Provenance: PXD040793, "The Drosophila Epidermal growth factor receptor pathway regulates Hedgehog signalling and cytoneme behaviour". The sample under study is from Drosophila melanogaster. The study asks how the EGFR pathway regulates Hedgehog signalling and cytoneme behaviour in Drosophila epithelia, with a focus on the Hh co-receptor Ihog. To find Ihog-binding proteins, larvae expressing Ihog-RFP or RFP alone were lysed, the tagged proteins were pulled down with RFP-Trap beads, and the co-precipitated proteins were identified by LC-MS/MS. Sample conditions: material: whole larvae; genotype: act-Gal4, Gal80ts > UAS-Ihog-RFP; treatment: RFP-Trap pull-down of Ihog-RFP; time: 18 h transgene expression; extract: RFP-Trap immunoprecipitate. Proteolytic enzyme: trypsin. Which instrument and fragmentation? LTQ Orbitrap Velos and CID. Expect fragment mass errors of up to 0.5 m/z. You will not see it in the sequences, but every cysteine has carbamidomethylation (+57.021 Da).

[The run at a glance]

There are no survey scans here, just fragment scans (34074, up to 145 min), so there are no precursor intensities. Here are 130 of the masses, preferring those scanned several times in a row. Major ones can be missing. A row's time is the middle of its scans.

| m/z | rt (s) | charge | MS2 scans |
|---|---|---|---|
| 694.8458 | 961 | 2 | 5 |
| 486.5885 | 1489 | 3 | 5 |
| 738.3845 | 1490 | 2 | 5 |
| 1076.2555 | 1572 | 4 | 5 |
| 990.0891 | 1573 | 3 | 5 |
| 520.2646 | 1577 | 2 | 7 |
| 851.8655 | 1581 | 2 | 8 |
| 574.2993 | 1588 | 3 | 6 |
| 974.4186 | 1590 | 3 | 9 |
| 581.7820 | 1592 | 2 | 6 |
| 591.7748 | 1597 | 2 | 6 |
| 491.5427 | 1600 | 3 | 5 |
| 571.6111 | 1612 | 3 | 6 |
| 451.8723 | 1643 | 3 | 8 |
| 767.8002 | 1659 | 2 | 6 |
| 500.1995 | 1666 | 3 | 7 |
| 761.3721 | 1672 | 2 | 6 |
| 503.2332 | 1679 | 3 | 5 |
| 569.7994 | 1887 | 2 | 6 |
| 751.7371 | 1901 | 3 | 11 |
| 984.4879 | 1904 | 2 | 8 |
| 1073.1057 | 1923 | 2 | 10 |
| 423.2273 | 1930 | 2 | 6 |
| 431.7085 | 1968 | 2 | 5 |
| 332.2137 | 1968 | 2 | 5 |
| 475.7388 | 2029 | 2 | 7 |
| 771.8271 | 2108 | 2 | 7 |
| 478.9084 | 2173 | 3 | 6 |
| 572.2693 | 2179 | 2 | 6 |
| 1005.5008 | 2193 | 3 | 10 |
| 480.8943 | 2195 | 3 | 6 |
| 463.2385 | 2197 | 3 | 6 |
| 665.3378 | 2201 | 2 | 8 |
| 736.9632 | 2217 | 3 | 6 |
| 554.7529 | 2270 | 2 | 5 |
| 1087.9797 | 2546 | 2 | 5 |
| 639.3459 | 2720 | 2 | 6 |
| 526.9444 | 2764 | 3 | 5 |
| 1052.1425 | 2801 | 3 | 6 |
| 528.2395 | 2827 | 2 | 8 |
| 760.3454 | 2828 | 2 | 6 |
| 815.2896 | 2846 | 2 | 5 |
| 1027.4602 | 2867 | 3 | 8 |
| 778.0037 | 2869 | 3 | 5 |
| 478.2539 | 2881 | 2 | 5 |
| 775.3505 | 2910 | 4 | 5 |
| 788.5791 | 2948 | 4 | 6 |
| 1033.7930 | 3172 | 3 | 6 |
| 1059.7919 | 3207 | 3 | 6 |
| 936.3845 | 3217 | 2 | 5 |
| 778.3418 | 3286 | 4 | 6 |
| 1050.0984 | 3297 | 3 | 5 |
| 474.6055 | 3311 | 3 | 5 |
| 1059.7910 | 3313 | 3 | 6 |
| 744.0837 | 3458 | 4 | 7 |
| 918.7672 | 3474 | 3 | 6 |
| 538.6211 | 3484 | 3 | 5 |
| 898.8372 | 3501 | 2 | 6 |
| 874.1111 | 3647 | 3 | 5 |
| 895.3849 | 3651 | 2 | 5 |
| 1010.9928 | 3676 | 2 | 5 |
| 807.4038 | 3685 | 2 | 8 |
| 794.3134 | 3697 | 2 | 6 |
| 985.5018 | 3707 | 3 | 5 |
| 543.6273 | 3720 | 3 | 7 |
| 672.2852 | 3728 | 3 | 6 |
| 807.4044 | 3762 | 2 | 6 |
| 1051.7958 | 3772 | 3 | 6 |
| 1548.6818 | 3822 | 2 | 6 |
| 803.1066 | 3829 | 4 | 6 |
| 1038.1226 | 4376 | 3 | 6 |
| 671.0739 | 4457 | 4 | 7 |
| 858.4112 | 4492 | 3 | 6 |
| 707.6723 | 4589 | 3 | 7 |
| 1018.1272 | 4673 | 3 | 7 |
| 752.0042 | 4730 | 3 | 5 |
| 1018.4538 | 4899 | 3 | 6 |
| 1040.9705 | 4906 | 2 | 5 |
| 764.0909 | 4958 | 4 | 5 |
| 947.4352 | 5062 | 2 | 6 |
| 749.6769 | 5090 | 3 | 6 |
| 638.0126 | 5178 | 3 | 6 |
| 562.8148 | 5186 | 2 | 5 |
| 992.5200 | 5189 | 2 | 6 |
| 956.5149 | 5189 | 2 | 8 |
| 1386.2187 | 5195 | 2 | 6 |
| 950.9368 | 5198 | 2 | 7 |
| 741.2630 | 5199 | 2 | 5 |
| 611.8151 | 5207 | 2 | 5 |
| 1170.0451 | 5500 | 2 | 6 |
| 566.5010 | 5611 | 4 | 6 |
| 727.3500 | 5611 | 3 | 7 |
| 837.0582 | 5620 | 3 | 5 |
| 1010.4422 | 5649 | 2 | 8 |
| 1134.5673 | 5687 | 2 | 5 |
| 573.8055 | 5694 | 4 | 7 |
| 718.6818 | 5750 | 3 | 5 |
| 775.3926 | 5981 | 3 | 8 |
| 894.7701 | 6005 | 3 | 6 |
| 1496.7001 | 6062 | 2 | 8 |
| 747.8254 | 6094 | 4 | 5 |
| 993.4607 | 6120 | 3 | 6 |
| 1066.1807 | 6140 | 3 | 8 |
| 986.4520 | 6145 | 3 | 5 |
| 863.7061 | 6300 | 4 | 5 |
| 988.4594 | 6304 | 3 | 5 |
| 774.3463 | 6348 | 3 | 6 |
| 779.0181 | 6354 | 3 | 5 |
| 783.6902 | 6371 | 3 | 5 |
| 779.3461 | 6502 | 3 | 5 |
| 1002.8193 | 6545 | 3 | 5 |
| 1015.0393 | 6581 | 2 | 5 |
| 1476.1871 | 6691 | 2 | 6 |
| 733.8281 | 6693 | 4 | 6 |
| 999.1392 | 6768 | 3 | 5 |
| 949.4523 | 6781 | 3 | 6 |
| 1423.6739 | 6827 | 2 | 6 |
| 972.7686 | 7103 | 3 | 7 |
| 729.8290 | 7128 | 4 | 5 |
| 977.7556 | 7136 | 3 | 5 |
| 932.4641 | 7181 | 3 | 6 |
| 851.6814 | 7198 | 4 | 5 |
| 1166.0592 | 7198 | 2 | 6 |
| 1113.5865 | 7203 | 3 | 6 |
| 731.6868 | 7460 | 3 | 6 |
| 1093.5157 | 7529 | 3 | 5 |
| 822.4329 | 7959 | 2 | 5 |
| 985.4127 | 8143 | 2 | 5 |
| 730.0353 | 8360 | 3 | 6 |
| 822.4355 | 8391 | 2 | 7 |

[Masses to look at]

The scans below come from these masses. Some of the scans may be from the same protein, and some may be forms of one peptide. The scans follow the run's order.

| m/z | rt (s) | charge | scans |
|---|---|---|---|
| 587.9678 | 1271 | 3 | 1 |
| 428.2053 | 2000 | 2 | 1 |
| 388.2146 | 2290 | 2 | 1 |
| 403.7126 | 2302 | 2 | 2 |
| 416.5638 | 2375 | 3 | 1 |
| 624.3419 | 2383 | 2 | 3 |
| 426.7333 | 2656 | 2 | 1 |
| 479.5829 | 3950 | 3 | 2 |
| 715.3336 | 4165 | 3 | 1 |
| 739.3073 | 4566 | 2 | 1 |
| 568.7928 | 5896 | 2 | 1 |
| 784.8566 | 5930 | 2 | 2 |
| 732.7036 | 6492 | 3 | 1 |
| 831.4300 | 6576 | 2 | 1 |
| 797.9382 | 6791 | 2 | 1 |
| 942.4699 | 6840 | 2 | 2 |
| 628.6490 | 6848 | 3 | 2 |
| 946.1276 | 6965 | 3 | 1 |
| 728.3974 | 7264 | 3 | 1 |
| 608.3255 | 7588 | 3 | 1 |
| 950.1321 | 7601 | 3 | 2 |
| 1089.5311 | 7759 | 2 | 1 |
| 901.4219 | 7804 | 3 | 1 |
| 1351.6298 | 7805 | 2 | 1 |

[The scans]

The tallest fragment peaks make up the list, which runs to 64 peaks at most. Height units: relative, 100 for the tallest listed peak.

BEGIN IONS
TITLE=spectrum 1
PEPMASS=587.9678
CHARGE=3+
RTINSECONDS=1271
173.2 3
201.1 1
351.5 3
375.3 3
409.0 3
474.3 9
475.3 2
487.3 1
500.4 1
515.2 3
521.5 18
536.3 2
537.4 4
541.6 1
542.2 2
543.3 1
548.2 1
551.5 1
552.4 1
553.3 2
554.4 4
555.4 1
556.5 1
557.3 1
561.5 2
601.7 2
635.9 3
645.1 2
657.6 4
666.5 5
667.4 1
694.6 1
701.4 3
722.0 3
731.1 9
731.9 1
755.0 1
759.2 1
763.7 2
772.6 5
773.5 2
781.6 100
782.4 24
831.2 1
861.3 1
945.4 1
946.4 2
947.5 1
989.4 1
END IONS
Labelled peaks: y3 +AER 375.3, y4 +V 474.3, y6 +KV 701.4, y6++ 351.5, y9++ +KED 537.4, y11++ +EE 666.5, y12++ +E 731.1, y13++ +T 781.6, y13+++ 521.5, y14+++ +V 554.4, b11++ 645.1, y11-H2O++ 657.6, y13-H2O++ 772.6, b11-H2O++ 635.9, a2 173.2, y4 13C 475.3
Candidates, best first:
1) TVTEEEKEDKVVAER, probability 99%
From: Staphylococcal nuclease domain-containing protein 1 (Tudor-SN, Q9W0S7)

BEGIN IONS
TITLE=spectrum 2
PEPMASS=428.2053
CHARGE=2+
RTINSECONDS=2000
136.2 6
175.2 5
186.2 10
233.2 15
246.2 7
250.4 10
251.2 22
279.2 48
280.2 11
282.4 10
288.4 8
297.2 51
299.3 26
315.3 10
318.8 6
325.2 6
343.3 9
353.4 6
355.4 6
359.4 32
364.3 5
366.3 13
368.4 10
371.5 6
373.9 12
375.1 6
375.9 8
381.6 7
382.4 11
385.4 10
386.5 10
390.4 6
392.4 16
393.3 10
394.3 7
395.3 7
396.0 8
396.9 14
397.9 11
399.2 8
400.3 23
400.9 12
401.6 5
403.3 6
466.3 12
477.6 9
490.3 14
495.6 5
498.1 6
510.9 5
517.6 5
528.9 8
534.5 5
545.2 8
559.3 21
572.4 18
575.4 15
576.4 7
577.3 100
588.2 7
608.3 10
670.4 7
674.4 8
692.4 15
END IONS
Labelled peaks: y1 +R 175.2, y2 +I 288.4, y3 +A 359.4, y4 +M 490.3, y5 +S 577.3, y6 +D 692.4, b2 +YD 279.2, b3 +S 366.3, y6-H2O 674.4, a2 251.2
Candidates, best first:
1) YDSMAIR, probability 99%
From: FI02859p (CG12338-RA, B5RIJ4)

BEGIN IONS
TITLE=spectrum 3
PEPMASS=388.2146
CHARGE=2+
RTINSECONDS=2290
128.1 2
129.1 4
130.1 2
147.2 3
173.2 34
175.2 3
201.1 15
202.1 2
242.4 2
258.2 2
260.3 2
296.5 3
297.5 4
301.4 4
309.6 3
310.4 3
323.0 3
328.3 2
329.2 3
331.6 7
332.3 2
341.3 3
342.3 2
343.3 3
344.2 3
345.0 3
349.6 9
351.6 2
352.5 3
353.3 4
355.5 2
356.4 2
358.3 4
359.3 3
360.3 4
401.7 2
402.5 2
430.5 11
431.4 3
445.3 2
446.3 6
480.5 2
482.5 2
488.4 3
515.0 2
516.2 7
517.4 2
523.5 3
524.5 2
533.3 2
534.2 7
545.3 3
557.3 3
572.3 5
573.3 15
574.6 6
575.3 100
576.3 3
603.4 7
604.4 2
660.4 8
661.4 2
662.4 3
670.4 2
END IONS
Labelled peaks: y1 +K 147.2, y2 +I 260.3, y4 +DA 446.3, y5 +E 575.3, b2 +SI 201.1, b4 +ED 445.3, b5 +A 516.2, y1-H2O 129.1, y5-H2O 557.3, y6-H2O 670.4, a2 173.2, b5 13C 517.4, y5 13C 576.3
Candidates, best first:
1) SIEDAIK, probability 99%
From: Very long-chain-fatty-acid--CoA ligase bubblegum (bgm, Q9V3S9)

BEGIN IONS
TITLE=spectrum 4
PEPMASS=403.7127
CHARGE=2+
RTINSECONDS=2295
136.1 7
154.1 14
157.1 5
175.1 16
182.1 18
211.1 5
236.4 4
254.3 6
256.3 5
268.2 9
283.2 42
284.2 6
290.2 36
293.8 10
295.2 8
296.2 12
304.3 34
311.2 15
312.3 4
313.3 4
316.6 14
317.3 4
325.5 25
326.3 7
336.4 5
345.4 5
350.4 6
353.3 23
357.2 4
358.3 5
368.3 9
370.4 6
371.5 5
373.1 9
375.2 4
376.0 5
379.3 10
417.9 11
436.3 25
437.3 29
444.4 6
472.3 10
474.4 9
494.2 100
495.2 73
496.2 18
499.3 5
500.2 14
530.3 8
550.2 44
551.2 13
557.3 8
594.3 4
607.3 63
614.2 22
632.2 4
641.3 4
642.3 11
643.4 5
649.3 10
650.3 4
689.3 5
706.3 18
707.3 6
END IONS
Labelled peaks: y1 +R 175.1, y2 +D 290.2, y3 +F 437.3, y4 +G 494.2, y5 +L 607.3, y5++ 304.3, b3 +QAL 313.3, b4 +G 370.4, b6 +FD 632.2, y1-H2O 157.1, b2-H2O 182.1, b3-NH3 296.2, b5-H2O 499.3, b5-NH3 500.2, b6-H2O 614.2, b3-H2O or y5-H2O++ 295.2
Candidates, best first:
1) QALGFDR, probability 99%
From: Very long-chain-fatty-acid--CoA ligase bubblegum (bgm, Q9V3S9)

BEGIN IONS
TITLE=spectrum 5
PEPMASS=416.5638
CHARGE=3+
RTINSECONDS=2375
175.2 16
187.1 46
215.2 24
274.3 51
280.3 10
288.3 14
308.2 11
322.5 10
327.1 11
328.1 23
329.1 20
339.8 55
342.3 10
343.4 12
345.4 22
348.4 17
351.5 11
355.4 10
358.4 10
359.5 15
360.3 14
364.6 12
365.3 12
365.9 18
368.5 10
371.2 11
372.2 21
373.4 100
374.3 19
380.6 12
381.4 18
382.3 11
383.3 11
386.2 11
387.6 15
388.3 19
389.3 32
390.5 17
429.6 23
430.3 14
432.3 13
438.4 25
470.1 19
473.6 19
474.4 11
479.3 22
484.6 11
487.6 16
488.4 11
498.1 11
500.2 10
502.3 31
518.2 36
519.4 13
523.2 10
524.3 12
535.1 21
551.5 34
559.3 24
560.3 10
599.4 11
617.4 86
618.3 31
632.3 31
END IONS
Labelled peaks: y1 +R 175.2, y2 +V 274.3, y3 +V 373.4, y3++ 187.1, y4 +E 502.3, y5 +G 559.3, y5++ 280.3, y7++ +NG 365.9, y8++ +E 430.3, b3 +KFL 389.3, b4 +E 518.2, b5 +N 632.3, b6++ +G 345.4, b8++ +GE 438.4, y3 13C 374.3, b4 13C 519.4
Candidates, best first:
1) KFLENGGEVVR, probability 99%
From: FI02859p (CG12338-RA, B5RIJ4)

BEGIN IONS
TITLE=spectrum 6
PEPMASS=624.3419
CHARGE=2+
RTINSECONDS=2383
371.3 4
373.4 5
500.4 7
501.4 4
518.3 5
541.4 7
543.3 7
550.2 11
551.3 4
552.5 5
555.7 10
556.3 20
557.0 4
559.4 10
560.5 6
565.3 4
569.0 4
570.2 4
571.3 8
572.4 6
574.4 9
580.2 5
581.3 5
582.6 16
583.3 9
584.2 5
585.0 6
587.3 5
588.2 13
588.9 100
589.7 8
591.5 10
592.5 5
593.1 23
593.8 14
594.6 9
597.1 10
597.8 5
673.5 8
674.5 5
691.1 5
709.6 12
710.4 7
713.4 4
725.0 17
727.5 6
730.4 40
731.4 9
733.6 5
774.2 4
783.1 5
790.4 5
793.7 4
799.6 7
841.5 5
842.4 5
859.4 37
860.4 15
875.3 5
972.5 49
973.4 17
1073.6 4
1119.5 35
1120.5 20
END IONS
The same neutral mass as scan 5, in a different charge state and at about the same time. Recurring here: scan 5's b4, y3 and y5.
Labelled peaks: y3 +VVR 373.4, y5 +GE 559.4, y7 +NG 730.4, y8 +E 859.4, y9 +L 972.5, y10 +F 1119.5, b4 518.3, b10 1073.6, y5-H2O 541.4, y7-NH3 713.4, y8-H2O 841.5, b3-H2O 371.3, b4-H2O 500.4, y7 13C 731.4, y8 13C 860.4, y9 13C 973.4, y10 13C 1120.5
Candidates, best first:
1) KFLENGGEVVR, probability 99%
From: FI02859p (CG12338-RA, B5RIJ4)

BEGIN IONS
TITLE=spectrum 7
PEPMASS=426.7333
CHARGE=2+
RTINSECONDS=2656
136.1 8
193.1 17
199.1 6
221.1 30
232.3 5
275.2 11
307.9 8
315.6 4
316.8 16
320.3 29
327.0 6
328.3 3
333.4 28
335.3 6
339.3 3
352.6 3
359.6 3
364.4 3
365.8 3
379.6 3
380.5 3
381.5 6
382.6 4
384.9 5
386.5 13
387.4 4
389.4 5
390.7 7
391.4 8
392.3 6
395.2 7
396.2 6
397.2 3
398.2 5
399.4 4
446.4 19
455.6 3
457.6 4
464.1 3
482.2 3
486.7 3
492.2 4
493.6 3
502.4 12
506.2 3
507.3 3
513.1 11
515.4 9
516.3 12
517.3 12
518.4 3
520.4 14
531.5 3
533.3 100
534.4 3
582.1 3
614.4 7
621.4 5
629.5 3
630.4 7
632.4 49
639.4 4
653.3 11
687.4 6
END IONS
Labelled peaks: y2 +GR 232.3, y3 +T 333.4, y4 +L 446.4, y5 +S 533.3, y6 +V 632.4, y6++ 316.8, b2 +GY 221.1, b3 +V 320.3, b5 +SL 520.4, b6 +T 621.4, y5-H2O 515.4, y5-NH3 516.3, y6-H2O 614.4, y6-H2O++ 307.9, b5-H2O 502.4, a2 193.1, imm Y 136.1, y5 13C 534.4
Candidates, best first:
1) GYVSLTGR, probability 99%
From: Very long-chain-fatty-acid--CoA ligase bubblegum (bgm, Q9V3S9)

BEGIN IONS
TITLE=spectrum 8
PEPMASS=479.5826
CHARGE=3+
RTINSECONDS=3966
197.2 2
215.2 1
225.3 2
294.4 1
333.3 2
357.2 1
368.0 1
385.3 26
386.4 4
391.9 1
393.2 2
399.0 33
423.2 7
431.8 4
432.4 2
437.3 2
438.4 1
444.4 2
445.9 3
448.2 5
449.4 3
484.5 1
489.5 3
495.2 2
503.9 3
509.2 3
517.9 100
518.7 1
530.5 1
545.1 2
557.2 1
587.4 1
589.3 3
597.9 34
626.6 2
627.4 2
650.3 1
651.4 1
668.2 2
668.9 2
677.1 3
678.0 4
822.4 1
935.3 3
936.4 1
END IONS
Labelled peaks: y3 +PIR 385.3, y7++ 431.8, y8++ +D 489.5, y9++ +G 517.9, y10++ +C 597.9, y10+++ 399.0, b8-H2O 935.3, y3 13C 386.4, b8-H2O 13C 936.4
Candidates, best first:
1) ELCGDQHLVPIR, probability 99%
From: FI02859p (CG12338-RA, B5RIJ4)

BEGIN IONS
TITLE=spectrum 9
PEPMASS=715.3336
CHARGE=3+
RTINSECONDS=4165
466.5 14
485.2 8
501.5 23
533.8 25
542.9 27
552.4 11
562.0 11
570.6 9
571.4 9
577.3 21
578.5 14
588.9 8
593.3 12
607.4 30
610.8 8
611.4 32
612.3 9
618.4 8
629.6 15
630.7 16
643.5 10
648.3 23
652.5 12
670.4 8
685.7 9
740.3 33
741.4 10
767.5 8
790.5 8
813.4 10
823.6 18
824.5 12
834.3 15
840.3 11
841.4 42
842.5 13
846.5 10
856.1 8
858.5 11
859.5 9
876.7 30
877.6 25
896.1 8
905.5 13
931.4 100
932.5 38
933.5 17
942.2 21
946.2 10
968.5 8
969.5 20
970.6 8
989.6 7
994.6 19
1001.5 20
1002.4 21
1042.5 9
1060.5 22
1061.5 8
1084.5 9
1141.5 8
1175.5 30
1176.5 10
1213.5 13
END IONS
Labelled peaks: y4 577.3, y5 +A 648.3, y6 +W 834.3, y7 +P 931.4, y8 +E 1060.5, y9 +D 1175.5, y10++ +K 652.5, y12++ +ET 767.5, y17++ 946.2, y18++ +P 994.6, b7 611.4, b8 +E 740.3, b9 +T 841.4, b10 +K 969.5, b10++ 485.2, b11 +D 1084.5, b11++ 542.9, b12 +E 1213.5, b12++ 607.4, b17++ 942.2, y8-H2O 1042.5, b7-H2O 593.3, b7 13C 612.3, b8 13C 741.4, b9 13C 842.5, y7 13C 932.5, b10 13C 970.6, y8 13C 1061.5, y9 13C 1176.5
Candidates, best first:
1) RPGAGGDETKDEPWAWESR, probability 99%
From: Staphylococcal nuclease domain-containing protein 1 (Tudor-SN, Q9W0S7)

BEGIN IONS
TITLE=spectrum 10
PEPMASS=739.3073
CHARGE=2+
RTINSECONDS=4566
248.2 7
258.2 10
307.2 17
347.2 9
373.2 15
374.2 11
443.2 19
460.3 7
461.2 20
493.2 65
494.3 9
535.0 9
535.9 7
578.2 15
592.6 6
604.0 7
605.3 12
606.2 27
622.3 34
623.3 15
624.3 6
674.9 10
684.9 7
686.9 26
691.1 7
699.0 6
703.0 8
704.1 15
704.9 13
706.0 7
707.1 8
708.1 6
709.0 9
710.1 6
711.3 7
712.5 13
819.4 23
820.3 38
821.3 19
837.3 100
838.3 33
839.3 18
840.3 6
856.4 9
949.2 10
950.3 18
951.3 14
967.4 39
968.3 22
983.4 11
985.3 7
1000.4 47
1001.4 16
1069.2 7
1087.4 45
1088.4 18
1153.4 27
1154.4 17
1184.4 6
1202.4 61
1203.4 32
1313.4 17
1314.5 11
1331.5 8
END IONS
Labelled peaks: y2 +CK 307.2, y3 +W 493.2, y4 +E 622.3, y6 +NT 837.3, y7 +Y 1000.4, y8 +S 1087.4, y9 +D 1202.4, b7 856.4, b8 +E 985.3, b10 +WC 1331.5, y4-NH3 605.3, y6-H2O 819.4, y6-NH3 820.3, y7-NH3 983.4, y9-H2O 1184.4, y9-H2O++ 592.6, b2-H2O 258.2, b3-H2O 373.2, b4-H2O 460.3, b4-NH3 461.2, b8-H2O 967.4, b9-H2O 1153.4, b10-H2O 1313.4, a2 248.2, y3 13C 494.3, y4 13C 623.3, y6-NH3 13C 821.3, y6 13C 838.3, y7 13C 1001.4, y8 13C 1088.4, y9 13C 1203.4
Candidates, best first:
1) QFDSYNTEWCK, probability 99%
From: FI02859p (CG12338-RA, B5RIJ4)

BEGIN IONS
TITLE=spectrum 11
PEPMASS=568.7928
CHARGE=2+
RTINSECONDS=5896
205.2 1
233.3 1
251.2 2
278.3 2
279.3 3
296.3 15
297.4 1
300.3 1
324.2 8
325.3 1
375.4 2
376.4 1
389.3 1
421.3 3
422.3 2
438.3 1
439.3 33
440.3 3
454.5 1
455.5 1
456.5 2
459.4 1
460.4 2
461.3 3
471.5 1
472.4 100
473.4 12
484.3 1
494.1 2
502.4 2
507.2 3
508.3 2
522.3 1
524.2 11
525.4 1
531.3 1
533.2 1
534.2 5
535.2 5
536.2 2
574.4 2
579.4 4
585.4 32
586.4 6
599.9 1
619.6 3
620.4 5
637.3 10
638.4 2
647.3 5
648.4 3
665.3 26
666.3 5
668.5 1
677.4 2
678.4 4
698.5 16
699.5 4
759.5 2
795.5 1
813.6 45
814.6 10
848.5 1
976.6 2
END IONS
Labelled peaks: y4 472.4, y5 +L 585.4, y6 +L 698.5, y7 +D 813.6, y8 +Y 976.6, b2 +CY 324.2, b3 +D 439.3, b5 +LL 665.3, b3-H2O 421.3, b4-H2O 534.2, b5-H2O 647.3, a2 296.3, a4 524.2, a5 637.3, b3 13C 440.3, y4 13C 473.4, y5 13C 586.4, b5-H2O 13C 648.4, b5 13C 666.3, y6 13C 699.5, y7 13C 814.6
Candidates, best first:
1) CYDLLPSLR, probability 99%
From: FI02859p (CG12338-RA, B5RIJ4)

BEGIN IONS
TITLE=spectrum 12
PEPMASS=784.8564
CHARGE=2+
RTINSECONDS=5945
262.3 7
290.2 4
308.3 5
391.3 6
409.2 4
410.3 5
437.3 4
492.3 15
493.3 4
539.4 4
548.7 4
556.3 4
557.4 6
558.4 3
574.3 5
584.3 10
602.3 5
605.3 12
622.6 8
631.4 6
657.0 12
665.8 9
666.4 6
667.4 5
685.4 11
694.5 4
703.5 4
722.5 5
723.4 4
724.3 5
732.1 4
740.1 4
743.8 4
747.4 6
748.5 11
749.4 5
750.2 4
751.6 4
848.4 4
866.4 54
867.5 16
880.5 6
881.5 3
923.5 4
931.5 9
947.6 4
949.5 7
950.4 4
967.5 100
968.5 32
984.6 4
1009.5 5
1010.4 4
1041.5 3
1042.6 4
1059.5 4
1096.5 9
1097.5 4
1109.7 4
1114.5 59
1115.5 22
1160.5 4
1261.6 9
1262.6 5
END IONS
Labelled peaks: y3 +ESR 391.3, y4 +T 492.3, y5 +L 605.3, y7 +TC 866.4, y8 +T 967.5, y9 +F 1114.5, y10 +F 1261.6, y10++ 631.4, b3 +YGS 308.3, b5 +FF 602.3, y6-H2O 747.4, y7-H2O 848.4, y8-H2O 949.5, y9-H2O 1096.5, y11-H2O++ 665.8, b3-H2O 290.2, b4-H2O 437.3, b5-H2O 584.3, b6-H2O 685.4, b9-H2O 1059.5, b10-H2O 1160.5, a5 574.3, y4 13C 493.3, y7 13C 867.5, y8 13C 968.5, y9 13C 1115.5, y10 13C 1262.6
Candidates, best first:
1) YGSFFTTCLTESR, probability 99%
From: FI02859p (CG12338-RA, B5RIJ4)

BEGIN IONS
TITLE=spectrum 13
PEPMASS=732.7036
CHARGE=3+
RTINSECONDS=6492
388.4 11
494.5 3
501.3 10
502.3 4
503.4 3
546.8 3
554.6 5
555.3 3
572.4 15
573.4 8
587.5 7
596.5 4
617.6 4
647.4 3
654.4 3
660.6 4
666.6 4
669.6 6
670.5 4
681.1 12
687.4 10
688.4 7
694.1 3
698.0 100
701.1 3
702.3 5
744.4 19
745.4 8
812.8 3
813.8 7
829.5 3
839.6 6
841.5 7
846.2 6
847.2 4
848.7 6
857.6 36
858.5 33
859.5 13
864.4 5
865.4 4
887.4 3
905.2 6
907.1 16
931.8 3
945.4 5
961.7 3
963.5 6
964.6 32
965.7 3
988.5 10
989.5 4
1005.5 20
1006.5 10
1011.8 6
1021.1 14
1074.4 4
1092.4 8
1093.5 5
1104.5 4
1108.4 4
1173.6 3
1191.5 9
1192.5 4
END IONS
Labelled peaks: y3 +NVR 388.4, y4 +I 501.3, y5 +A 572.4, y6 +D 687.4, y7 +G 744.4, y9 +FN 1005.5, y10 +V 1104.5, b8 864.4, b9 +V 963.5, b10 +E 1092.4, b10++ 546.8, b11 +V 1191.5, b11++ 596.5, y8-NH3 841.5, y9-NH3 988.5, y5 13C 573.4, y7 13C 745.4, y9-NH3 13C 989.5, y9 13C 1006.5, b10 13C 1093.5, b11 13C 1192.5
Candidates, best first:
1) EKDFSGTVVEVFNGDAINVR, probability 99%
From: Staphylococcal nuclease domain-containing protein 1 (Tudor-SN, Q9W0S7)

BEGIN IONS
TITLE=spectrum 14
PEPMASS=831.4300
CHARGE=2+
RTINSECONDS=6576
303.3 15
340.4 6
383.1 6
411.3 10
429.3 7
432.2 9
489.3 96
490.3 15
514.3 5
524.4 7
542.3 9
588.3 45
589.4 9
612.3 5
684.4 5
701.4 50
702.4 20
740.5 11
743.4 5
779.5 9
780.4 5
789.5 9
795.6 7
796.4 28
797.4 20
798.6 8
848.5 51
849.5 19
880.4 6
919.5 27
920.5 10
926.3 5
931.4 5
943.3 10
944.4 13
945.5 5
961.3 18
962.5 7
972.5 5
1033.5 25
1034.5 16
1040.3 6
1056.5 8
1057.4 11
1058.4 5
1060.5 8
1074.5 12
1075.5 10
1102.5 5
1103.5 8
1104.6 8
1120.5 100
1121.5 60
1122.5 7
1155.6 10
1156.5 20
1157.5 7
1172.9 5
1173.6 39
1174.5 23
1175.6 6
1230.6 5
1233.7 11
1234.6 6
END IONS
Labelled peaks: y2 +QR 303.3, y3 +E 432.2, y4 +G 489.3, y5 +V 588.3, y6 +L 701.4, y7 +F 848.5, y8 +A 919.5, y9 +N 1033.5, y10 +S 1120.5, y11 +I 1233.7, b4 429.3, b5 +I 542.3, b7 +SN 743.4, b9 +AF 961.3, b10 +L 1074.5, b11 +V 1173.6, b12 +G 1230.6, y6-NH3 684.4, y10-H2O 1102.5, y10-NH3 1103.5, b4-H2O 411.3, b5-H2O 524.4, b6-NH3 612.3, b8-H2O 796.4, b9-NH3 944.4, b10-H2O 1056.5, b10-NH3 1057.4, b11-H2O 1155.6, b11-NH3 1156.5, a5 514.3, y4 13C 490.3, y5 13C 589.4, y6 13C 702.4, y7 13C 849.5, y8 13C 920.5, b9-NH3 13C 945.5, y9 13C 1034.5, b10-NH3 13C 1058.4, b10 13C 1075.5, y10 13C 1121.5, b11-NH3 13C 1157.5, b11 13C 1174.5, y11 13C 1234.6
Candidates, best first:
1) ELDAISNAFLVGEQR, probability 99%
From: Very long-chain-fatty-acid--CoA ligase bubblegum (bgm, Q9V3S9)

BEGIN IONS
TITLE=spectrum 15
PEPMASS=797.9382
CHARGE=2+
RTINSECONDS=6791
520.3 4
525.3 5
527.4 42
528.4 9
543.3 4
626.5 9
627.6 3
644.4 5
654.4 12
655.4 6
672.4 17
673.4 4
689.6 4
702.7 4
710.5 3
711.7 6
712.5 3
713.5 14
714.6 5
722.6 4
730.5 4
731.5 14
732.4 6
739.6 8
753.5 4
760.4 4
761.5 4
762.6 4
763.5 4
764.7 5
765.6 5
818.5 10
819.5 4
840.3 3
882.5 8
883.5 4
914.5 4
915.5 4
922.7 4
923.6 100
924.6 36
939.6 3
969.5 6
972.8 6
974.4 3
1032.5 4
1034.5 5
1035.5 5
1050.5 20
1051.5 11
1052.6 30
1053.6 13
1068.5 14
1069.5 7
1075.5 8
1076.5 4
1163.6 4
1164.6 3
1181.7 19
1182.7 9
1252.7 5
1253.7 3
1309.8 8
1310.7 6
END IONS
Labelled peaks: y5 527.4, y6 +V 626.5, y7 +S 713.5, y9 +PI 923.6, y10 +E 1052.6, y11 +E 1181.7, y12 +A 1252.7, y13 +G 1309.8, b6 543.3, b7 +E 672.4, b9 +PI 882.5, b10 +S 969.5, b11 +V 1068.5, y15-H2O++ 731.5, b6-H2O 525.3, b7-H2O 654.4, b11-H2O 1050.5, a7 644.4, y5 13C 528.4, y6 13C 627.6, b7 13C 673.4, y7 13C 714.6, b9 13C 883.5, y9 13C 924.6, b11-H2O 13C 1051.5, y10 13C 1053.6, b11 13C 1069.5, y11 13C 1182.7, y12 13C 1253.7, y13 13C 1310.7
Candidates, best first:
1) DGIGAEEPISVPGLLK, probability 99%
From: Very long-chain-fatty-acid--CoA ligase bubblegum (bgm, Q9V3S9)

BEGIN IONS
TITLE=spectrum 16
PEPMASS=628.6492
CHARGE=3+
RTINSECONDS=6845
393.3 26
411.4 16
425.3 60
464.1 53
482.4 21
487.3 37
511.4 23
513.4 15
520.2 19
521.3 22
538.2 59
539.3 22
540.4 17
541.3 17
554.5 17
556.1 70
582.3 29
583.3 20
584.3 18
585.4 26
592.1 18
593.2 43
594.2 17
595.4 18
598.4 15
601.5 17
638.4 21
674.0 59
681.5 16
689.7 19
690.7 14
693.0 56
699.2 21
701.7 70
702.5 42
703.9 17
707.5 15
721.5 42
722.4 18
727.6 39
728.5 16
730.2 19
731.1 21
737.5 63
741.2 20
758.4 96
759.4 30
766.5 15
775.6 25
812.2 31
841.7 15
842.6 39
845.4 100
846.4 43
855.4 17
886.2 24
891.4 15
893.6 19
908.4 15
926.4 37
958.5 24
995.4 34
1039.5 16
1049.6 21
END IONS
Labelled peaks: y3 +YSR 425.3, y4 +I 538.2, y6 +GY 758.4, y7 +S 845.4, y8 +L 958.5, y13++ 737.5, y15++ +PL 842.6, b5 482.4, b7 +GV 638.4, b9 +CQ 926.4, b9++ 464.1, b10 +L 1039.5, b13++ +SGY 674.0, b15++ +IY 812.2, b16++ +S 855.4, b4-H2O 393.3, b14-H2O++ 721.5, b10++ or y4-H2O 520.2, b6-H2O or y4-NH3 521.3, y12++ or y5 701.7, y6 13C 759.4, y7 13C 846.4
Candidates, best first:
1) EAPLAGVCQLSGYIYSR, probability 99%
From: FI02859p (CG12338-RA, B5RIJ4)

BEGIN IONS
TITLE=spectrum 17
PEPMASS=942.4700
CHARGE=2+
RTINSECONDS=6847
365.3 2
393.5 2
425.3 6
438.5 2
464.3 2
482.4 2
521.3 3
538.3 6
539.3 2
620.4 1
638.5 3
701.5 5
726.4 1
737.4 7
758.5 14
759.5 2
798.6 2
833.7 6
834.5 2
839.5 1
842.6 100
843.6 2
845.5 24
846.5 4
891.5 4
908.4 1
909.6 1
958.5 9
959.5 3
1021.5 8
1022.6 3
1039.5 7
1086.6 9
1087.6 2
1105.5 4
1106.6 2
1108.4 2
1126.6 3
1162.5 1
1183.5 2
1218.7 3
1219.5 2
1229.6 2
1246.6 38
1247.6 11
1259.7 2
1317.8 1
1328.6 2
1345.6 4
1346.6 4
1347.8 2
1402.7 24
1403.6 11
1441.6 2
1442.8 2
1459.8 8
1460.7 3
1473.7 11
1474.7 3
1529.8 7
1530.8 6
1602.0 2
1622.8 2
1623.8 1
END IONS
The same neutral mass as scan 16, in a different charge state and at about the same time. Recurring here: scan 16's b10, y3, y4, y6, y7, y8, y13++ and y15++.
Labelled peaks: y3 +YSR 425.3, y4 +I 538.3, y5 +Y 701.5, y6 +G 758.5, y7 +S 845.5, y8 +L 958.5, y9 +Q 1086.6, y10 +C 1246.6, y11 +V 1345.6, y12 +G 1402.7, y13 +A 1473.7, y13++ 737.4, y15++ +PL 842.6, b5 482.4, b7 +GV 638.5, b10 +CQL 1039.5, b11 +S 1126.6, b13 +GY 1346.6, b14 +I 1459.8, b15 +Y 1622.8, b5-H2O 464.3, b7-H2O 620.4, b9-H2O 908.4, b10-H2O 1021.5, b11-H2O 1108.4, y6 13C 759.5, y7 13C 846.5, y8 13C 959.5, y9 13C 1087.6, y10 13C 1247.6, b13 13C 1347.8, y12 13C 1403.6, b14 13C 1460.7, y13 13C 1474.7, b15 13C 1623.8
Candidates, best first:
1) EAPLAGVCQLSGYIYSR, probability 99%
From: FI02859p (CG12338-RA, B5RIJ4)

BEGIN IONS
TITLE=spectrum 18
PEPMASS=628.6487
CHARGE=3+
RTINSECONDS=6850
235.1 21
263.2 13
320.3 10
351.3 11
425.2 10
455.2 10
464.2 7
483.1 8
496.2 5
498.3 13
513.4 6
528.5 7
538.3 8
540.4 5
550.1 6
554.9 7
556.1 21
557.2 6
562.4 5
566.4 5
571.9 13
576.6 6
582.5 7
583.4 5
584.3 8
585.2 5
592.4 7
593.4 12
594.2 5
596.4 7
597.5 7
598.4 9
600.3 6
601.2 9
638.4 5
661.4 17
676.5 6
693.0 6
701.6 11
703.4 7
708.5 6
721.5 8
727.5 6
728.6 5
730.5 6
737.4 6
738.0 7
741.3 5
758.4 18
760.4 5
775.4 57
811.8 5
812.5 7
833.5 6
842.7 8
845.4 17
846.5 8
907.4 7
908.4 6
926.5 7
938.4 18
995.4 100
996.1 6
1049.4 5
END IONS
Same neutral mass as scan 17, in a different charge state and at about the same time. Recurring here: that scan's b7, y3, y4, y6, y7 and y13++.
Labelled peaks: y3 +YSR 425.2, y4 +I 538.3, y5++ +Y 351.3, y6 +G 758.4, y7 +S 845.4, y12++ 701.6, y13++ +A 737.4, b7 638.4, b9 +CQ 926.5, b12++ +LSG 592.4, b14-H2O++ 721.5, b9-H2O++ or b9-NH3++ 455.2, y7 13C 846.5
Candidates, best first:
1) EAPLAGVCQLSGYIYSR, probability 99%
From: FI02859p (CG12338-RA, B5RIJ4)

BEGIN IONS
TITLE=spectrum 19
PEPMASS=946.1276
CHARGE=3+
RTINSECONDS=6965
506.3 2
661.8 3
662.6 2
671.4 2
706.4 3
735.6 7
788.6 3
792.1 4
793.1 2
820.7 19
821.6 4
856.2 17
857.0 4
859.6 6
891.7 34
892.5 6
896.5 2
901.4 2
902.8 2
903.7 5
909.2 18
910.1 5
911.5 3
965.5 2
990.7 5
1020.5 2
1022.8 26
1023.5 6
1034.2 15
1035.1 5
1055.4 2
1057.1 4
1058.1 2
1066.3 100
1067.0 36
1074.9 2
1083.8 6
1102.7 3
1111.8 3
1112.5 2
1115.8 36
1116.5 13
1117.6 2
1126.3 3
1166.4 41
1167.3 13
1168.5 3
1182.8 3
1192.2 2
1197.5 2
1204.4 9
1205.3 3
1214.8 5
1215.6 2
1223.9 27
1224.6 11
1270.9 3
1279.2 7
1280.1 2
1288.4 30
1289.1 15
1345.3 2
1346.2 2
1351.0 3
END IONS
Labelled peaks: y8 911.5, y13++ 735.6, y14++ +I 792.1, y15++ +G 820.7, y16++ +A 856.2, y17++ +A 891.7, y19++ +YV 1022.8, y20++ +S 1066.3, y21++ +V 1115.8, y23++ +DT 1223.9, y24++ +E 1288.4, y25++ +N 1345.3, b4 506.3, b6 +TV 706.4, b9 +SYV 1055.4, b11 +AA 1197.5, y22++ or y11 1166.4
Candidates, best first:
1) FNEDTVSYVAAGIFRPGTSFM(+15.99)GPTQK, probability 98%
From: FI02859p (CG12338-RA, B5RIJ4)

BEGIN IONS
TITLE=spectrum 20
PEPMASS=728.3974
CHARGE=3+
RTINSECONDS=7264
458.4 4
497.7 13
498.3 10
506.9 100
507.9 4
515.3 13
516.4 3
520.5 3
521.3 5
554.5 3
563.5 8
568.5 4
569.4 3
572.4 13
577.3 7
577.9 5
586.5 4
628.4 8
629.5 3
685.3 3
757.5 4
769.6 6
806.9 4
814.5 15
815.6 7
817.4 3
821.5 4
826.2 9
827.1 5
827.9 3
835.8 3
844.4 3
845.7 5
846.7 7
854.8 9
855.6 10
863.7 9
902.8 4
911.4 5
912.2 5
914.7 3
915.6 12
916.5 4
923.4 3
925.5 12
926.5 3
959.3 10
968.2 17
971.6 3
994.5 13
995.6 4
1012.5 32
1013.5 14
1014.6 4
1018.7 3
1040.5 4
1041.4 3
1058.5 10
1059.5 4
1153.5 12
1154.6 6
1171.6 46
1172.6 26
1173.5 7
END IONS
Labelled peaks: y5 515.3, y6 +L 628.4, y7 +E 757.5, y8 +G 814.5, y9 +T 915.6, y10 +P 1012.5, y10++ 506.9, y11++ +I 563.5, y18++ 968.2, b5 572.4, b9 1058.5, b10 +I 1171.6, b12++ +PT 685.3, b16++ 863.7, y10-H2O 994.5, b9-H2O 1040.5, b15-H2O++ 826.2, y16++ or b16-H2O++ 854.8, y5 13C 516.4, y6 13C 629.5, y8 13C 815.6, y9 13C 916.5, y10 13C 1013.5, b9-H2O 13C 1041.4, b9 13C 1059.5, b10 13C 1172.6
Candidates, best first:
1) FTILPHDFSIPTGELGPTLK, probability 99%
From: Very long-chain-fatty-acid--CoA ligase bubblegum (bgm, Q9V3S9)

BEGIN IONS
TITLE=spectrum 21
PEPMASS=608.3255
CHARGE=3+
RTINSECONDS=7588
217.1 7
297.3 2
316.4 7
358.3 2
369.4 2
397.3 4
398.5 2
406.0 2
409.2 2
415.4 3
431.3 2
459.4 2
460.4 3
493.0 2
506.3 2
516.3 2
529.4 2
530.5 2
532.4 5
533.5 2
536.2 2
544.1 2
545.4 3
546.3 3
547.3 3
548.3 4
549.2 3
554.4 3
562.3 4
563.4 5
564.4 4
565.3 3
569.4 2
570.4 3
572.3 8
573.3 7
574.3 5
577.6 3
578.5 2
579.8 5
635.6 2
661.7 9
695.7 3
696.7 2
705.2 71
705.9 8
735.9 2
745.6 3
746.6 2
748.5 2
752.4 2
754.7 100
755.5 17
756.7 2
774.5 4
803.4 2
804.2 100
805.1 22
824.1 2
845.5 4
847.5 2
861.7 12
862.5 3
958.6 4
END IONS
Labelled peaks: y3 +HFK 431.3, y4 +T 532.4, y6 +EL 774.5, y7 +A 845.5, y8 +L 958.6, y9++ +V 529.4, y11++ +YT 661.7, y12++ +S 705.2, y13++ +V 754.7, y14++ +V 804.2, y15++ +D 861.7, b2 +TD 217.1, b3 +V 316.4, b4 +V 415.4, b4-H2O 397.3, b7-H2O 748.5, b8-H2O 847.5, y4 13C 533.5
Candidates, best first:
1) TDVVSYTVLAELTHFK, probability 99%
From: Sorting nexin (SH3PX1, Q9NCC3)

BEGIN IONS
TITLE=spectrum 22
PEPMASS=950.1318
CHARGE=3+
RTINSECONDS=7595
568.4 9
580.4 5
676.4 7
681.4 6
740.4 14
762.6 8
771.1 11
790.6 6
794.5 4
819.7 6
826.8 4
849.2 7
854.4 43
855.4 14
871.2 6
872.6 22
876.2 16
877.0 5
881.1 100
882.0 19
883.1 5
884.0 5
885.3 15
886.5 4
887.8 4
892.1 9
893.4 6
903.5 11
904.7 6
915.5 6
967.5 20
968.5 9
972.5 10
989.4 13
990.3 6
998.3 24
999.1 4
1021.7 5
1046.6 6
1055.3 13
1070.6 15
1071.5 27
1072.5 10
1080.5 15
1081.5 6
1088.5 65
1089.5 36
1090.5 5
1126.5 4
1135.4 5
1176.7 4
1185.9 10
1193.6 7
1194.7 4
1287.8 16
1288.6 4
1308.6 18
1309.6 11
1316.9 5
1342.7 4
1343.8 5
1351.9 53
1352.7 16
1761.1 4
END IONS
Labelled peaks: y6 580.4, y7 +C 740.4, y8 +N 854.4, y9 +L 967.5, y10 +L 1080.5, y11 +L 1193.6, y12 +D 1308.6, y16 1761.1, y16++ 881.1, b8 989.4, b9 +V 1088.5, b13++ 771.1, b15++ +DL 885.3, b17++ +LL 998.3, b18++ +N 1055.3, b22++ 1287.8, b24++ +GA 1351.9, b8-NH3 972.5, b9-H2O 1070.6, b9-NH3 1071.5, b15-H2O++ 876.2, b24-H2O++ 1342.7, y21++ or b20++ 1185.9, y8 13C 855.4, y9 13C 968.5, b8 13C 990.3, b9-NH3 13C 1072.5, y10 13C 1081.5, b9 13C 1089.5, y11 13C 1194.7, y12 13C 1309.6
Candidates, best first:
1) QHVNSFFEVPQNIDLLLNCTGM(+15.99)GAK, probability 99%
From: FI02859p (CG12338-RA, B5RIJ4)

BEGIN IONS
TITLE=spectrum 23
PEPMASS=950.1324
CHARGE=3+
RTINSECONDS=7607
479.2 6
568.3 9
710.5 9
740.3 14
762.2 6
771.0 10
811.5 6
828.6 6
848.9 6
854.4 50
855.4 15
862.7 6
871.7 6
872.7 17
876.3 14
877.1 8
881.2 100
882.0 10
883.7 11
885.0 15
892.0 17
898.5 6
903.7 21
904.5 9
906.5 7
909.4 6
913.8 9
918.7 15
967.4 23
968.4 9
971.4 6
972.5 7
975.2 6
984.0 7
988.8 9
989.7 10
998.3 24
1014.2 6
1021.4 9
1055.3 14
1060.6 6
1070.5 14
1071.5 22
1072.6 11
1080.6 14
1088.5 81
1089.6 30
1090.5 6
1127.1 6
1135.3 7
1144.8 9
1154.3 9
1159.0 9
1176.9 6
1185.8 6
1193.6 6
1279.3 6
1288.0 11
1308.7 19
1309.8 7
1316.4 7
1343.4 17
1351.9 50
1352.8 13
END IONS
The same precursor as scan 22 and at about the same time. The peaks in common include that scan's b24++, y7, y8, y9, y10, y11, y12 and y16++.
Labelled peaks: y7 740.3, y8 +N 854.4, y9 +L 967.4, y10 +L 1080.6, y11 +L 1193.6, y12 +D 1308.7, y16++ 881.2, b9 1088.5, b13++ 771.0, b14++ +D 828.6, b15++ +L 885.0, b17++ +LL 998.3, b18++ +N 1055.3, b19++ +C 1135.3, b22++ +TGM(+15.99) 1288.0, b24++ +GA 1351.9, b8-H2O 971.4, b8-NH3 972.5, b9-H2O 1070.5, b9-NH3 1071.5, y8 13C 855.4, y9 13C 968.4, b9-NH3 13C 1072.6, b9 13C 1089.6, y12 13C 1309.8
Candidates, best first:
1) QHVNSFFEVPQNIDLLLNCTGM(+15.99)GAK, probability 99%
From: FI02859p (CG12338-RA, B5RIJ4)

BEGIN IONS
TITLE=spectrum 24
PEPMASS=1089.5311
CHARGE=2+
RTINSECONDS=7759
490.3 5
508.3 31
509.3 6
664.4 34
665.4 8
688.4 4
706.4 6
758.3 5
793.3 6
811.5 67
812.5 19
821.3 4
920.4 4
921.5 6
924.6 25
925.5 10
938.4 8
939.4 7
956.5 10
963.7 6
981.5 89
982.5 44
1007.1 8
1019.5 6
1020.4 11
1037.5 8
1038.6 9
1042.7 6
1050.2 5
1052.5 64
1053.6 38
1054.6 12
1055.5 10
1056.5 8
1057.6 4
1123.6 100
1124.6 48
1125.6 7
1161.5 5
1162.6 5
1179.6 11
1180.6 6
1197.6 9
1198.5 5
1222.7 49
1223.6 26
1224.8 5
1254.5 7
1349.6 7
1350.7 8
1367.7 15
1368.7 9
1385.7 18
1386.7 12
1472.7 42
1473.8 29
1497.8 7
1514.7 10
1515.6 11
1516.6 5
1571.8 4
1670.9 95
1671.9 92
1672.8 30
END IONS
Relative to scan 19, this peptide measures about 658.31 Da lighter. Recurring here: that scan's b6, b9 and b11.
Labelled peaks: y5 508.3, y6 +R 664.4, y7 +F 811.5, y8 +I 924.6, y9 +G 981.5, y10 +A 1052.5, y11 +A 1123.6, y12 +V 1222.7, y13 +Y 1385.7, y14 +S 1472.7, y15 +V 1571.8, b6 706.4, b7 +S 793.3, b8 +Y 956.5, b9 +V 1055.5, b11 +AA 1197.6, b12 +G 1254.5, b13 +I 1367.7, b14 +F 1514.7, b15 +R 1670.9, y5-H2O 490.3, b6-H2O 688.4, b8-H2O 938.4, b9-H2O 1037.5, b11-H2O 1179.6, b13-H2O 1349.6, b13-NH3 1350.7, b14-NH3 1497.8, y5 13C 509.3, y6 13C 665.4, y7 13C 812.5, y8 13C 925.5, y9 13C 982.5, y10 13C 1053.6, b9 13C 1056.5, y11 13C 1124.6, b11 13C 1198.5, y12 13C 1223.6, y13 13C 1386.7, y14 13C 1473.8, b14 13C 1515.6, b15 13C 1671.9
Candidates, best first:
1) FNEDTVSYVAAGIFRPGTSF, probability 99%
From: FI02859p (CG12338-RA, B5RIJ4)

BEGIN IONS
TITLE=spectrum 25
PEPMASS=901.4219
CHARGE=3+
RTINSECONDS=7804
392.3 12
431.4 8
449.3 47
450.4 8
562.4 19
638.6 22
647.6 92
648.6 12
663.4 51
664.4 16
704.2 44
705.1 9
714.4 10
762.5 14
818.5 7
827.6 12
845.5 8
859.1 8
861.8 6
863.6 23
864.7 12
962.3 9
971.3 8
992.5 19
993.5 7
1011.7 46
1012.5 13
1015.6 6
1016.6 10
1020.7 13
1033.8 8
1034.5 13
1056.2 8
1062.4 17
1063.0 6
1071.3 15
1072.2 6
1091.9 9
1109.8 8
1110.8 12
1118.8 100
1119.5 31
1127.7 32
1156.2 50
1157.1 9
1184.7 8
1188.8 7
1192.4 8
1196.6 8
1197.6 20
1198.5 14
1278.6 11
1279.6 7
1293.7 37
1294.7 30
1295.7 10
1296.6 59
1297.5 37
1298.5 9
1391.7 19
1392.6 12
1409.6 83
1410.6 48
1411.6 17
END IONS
Labelled peaks: y3 +GCR 392.3, y4 +G 449.3, y5 +L 562.4, y6 +T 663.4, y7 +V 762.5, y8 +T 863.6, y9 +E 992.5, y11 +GF 1196.6, y12 +P 1293.7, y12++ 647.6, y13++ +L 704.2, y20++ 1110.8, y21++ +Y 1192.4, b7 818.5, b9 +DT 1034.5, b10 +Y 1197.6, b11 +V 1296.6, b12 +L 1409.6, b17++ 971.3, b18++ +V 1020.7, b19++ +T 1071.3, b20++ +L 1127.7, b21++ +G 1156.2, b22++ +G 1184.7, y4-H2O 431.4, y8-H2O 845.5, y12-H2O++ 638.6, y18-H2O++ 1015.6, b11-H2O 1278.6, b12-H2O 1391.7, b18-H2O++ 1011.7, b20-H2O++ 1118.8, y4 13C 450.4, y6 13C 664.4, y8 13C 864.7, y9 13C 993.5, b10 13C 1198.5, b11-H2O 13C 1279.6, y12 13C 1294.7, b11 13C 1297.5, b12-H2O 13C 1392.6, b12 13C 1410.6
Candidates, best first:
1) TAFYGDYDTYVLPGFETVTLGGCR, probability 99%
From: FI02859p (CG12338-RA, B5RIJ4)

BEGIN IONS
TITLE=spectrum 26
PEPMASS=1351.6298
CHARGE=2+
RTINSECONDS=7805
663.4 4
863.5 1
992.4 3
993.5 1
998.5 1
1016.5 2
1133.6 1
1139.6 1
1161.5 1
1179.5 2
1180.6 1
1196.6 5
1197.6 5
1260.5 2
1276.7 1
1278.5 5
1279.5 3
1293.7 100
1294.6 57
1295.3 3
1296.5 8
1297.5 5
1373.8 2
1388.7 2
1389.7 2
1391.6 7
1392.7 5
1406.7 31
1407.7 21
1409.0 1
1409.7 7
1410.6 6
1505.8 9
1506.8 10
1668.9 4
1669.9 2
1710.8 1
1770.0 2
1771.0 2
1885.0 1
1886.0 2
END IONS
Same neutral mass as scan 25, at another charge and at about the same time. The peaks in common include that scan's b10, b11, b12, y6, y8, y9, y11 and y12.
Labelled peaks: y6 663.4, y8 +TV 863.5, y9 +E 992.4, y10 +F 1139.6, y11 +G 1196.6, y12 +P 1293.7, y13 +L 1406.7, y14 +V 1505.8, y15 +Y 1668.9, b10 1197.6, b11 +V 1296.5, b12 +L 1409.7, b13 +P 1506.8, b15 +GF 1710.8, b9-H2O 1016.5, b11-H2O 1278.5, b12-H2O 1391.6, y9 13C 993.5, b11-H2O 13C 1279.5, y12 13C 1294.6, b11 13C 1297.5, b12-H2O 13C 1392.7, y13 13C 1407.7, b12 13C 1410.6, y15 13C 1669.9
Candidates, best first:
1) TAFYGDYDTYVLPGFETVTLGGCR, probability 90%
From: FI02859p (CG12338-RA, B5RIJ4)

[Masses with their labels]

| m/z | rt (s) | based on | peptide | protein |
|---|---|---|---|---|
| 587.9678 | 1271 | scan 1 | TVTEEEKEDKVVAER | Tudor-SN |
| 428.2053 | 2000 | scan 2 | YDSMAIR | FI02859p (B5RIJ4) |
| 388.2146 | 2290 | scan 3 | SIEDAIK | bgm |
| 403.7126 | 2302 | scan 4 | QALGFDR | bgm |
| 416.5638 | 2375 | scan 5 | KFLENGGEVVR | FI02859p (B5RIJ4) |
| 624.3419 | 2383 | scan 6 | KFLENGGEVVR | FI02859p (B5RIJ4) |
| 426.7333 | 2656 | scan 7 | GYVSLTGR | bgm |
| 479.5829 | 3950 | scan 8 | ELCGDQHLVPIR | FI02859p (B5RIJ4) |
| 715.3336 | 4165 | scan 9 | RPGAGGDETKDEPWAWESR | Tudor-SN |
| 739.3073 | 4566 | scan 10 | QFDSYNTEWCK | FI02859p (B5RIJ4) |
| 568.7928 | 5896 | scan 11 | CYDLLPSLR | FI02859p (B5RIJ4) |
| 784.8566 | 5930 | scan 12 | YGSFFTTCLTESR | FI02859p (B5RIJ4) |
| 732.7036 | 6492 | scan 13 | EKDFSGTVVEVFNGDAINVR | Tudor-SN |
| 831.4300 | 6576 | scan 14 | ELDAISNAFLVGEQR | bgm |
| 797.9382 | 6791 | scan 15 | DGIGAEEPISVPGLLK | bgm |
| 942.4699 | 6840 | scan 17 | EAPLAGVCQLSGYIYSR | FI02859p (B5RIJ4) |
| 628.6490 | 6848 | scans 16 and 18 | EAPLAGVCQLSGYIYSR | FI02859p (B5RIJ4) |
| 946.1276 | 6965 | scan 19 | FNEDTVSYVAAGIFRPGTSFM(+15.99)GPTQK | FI02859p (B5RIJ4) |
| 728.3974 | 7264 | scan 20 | FTILPHDFSIPTGELGPTLK | bgm |
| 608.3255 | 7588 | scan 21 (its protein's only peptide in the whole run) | TDVVSYTVLAELTHFK | SH3PX1 (rests on one peptide) |
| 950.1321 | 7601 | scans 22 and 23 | QHVNSFFEVPQNIDLLLNCTGM(+15.99)GAK | FI02859p (B5RIJ4) |
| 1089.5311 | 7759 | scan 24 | FNEDTVSYVAAGIFRPGTSF | FI02859p (B5RIJ4) |
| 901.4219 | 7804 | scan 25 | TAFYGDYDTYVLPGFETVTLGGCR | FI02859p (B5RIJ4) |
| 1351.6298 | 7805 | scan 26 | TAFYGDYDTYVLPGFETVTLGGCR | FI02859p (B5RIJ4) |

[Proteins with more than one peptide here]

- Scans 1, 9 and 13: 3 peptides of Staphylococcal nuclease domain-containing protein 1 (Tudor-SN, Q9W0S7). These scans cover residues 66-84, 345-364 and 684-698 of its 926 residues.
- Scans 2, 5, 6, 8, 10, 11, 12, 16, 17, 18, 19, 22, 23, 24, 25 and 26: 11 peptides of FI02859p (CG12338-RA, B5RIJ4). These scans cover residues 52-77, 98-114, 149-161, 170-217, 230-271 and 274-282 of its 352 residues.
- Scans 3, 4, 7, 14, 15 and 20: 6 peptides of Very long-chain-fatty-acid--CoA ligase bubblegum (bgm, Q9V3S9). These scans cover residues 38-53, 383-389, 503-510, 535-549, 606-612 and 628-647 of its 666 residues.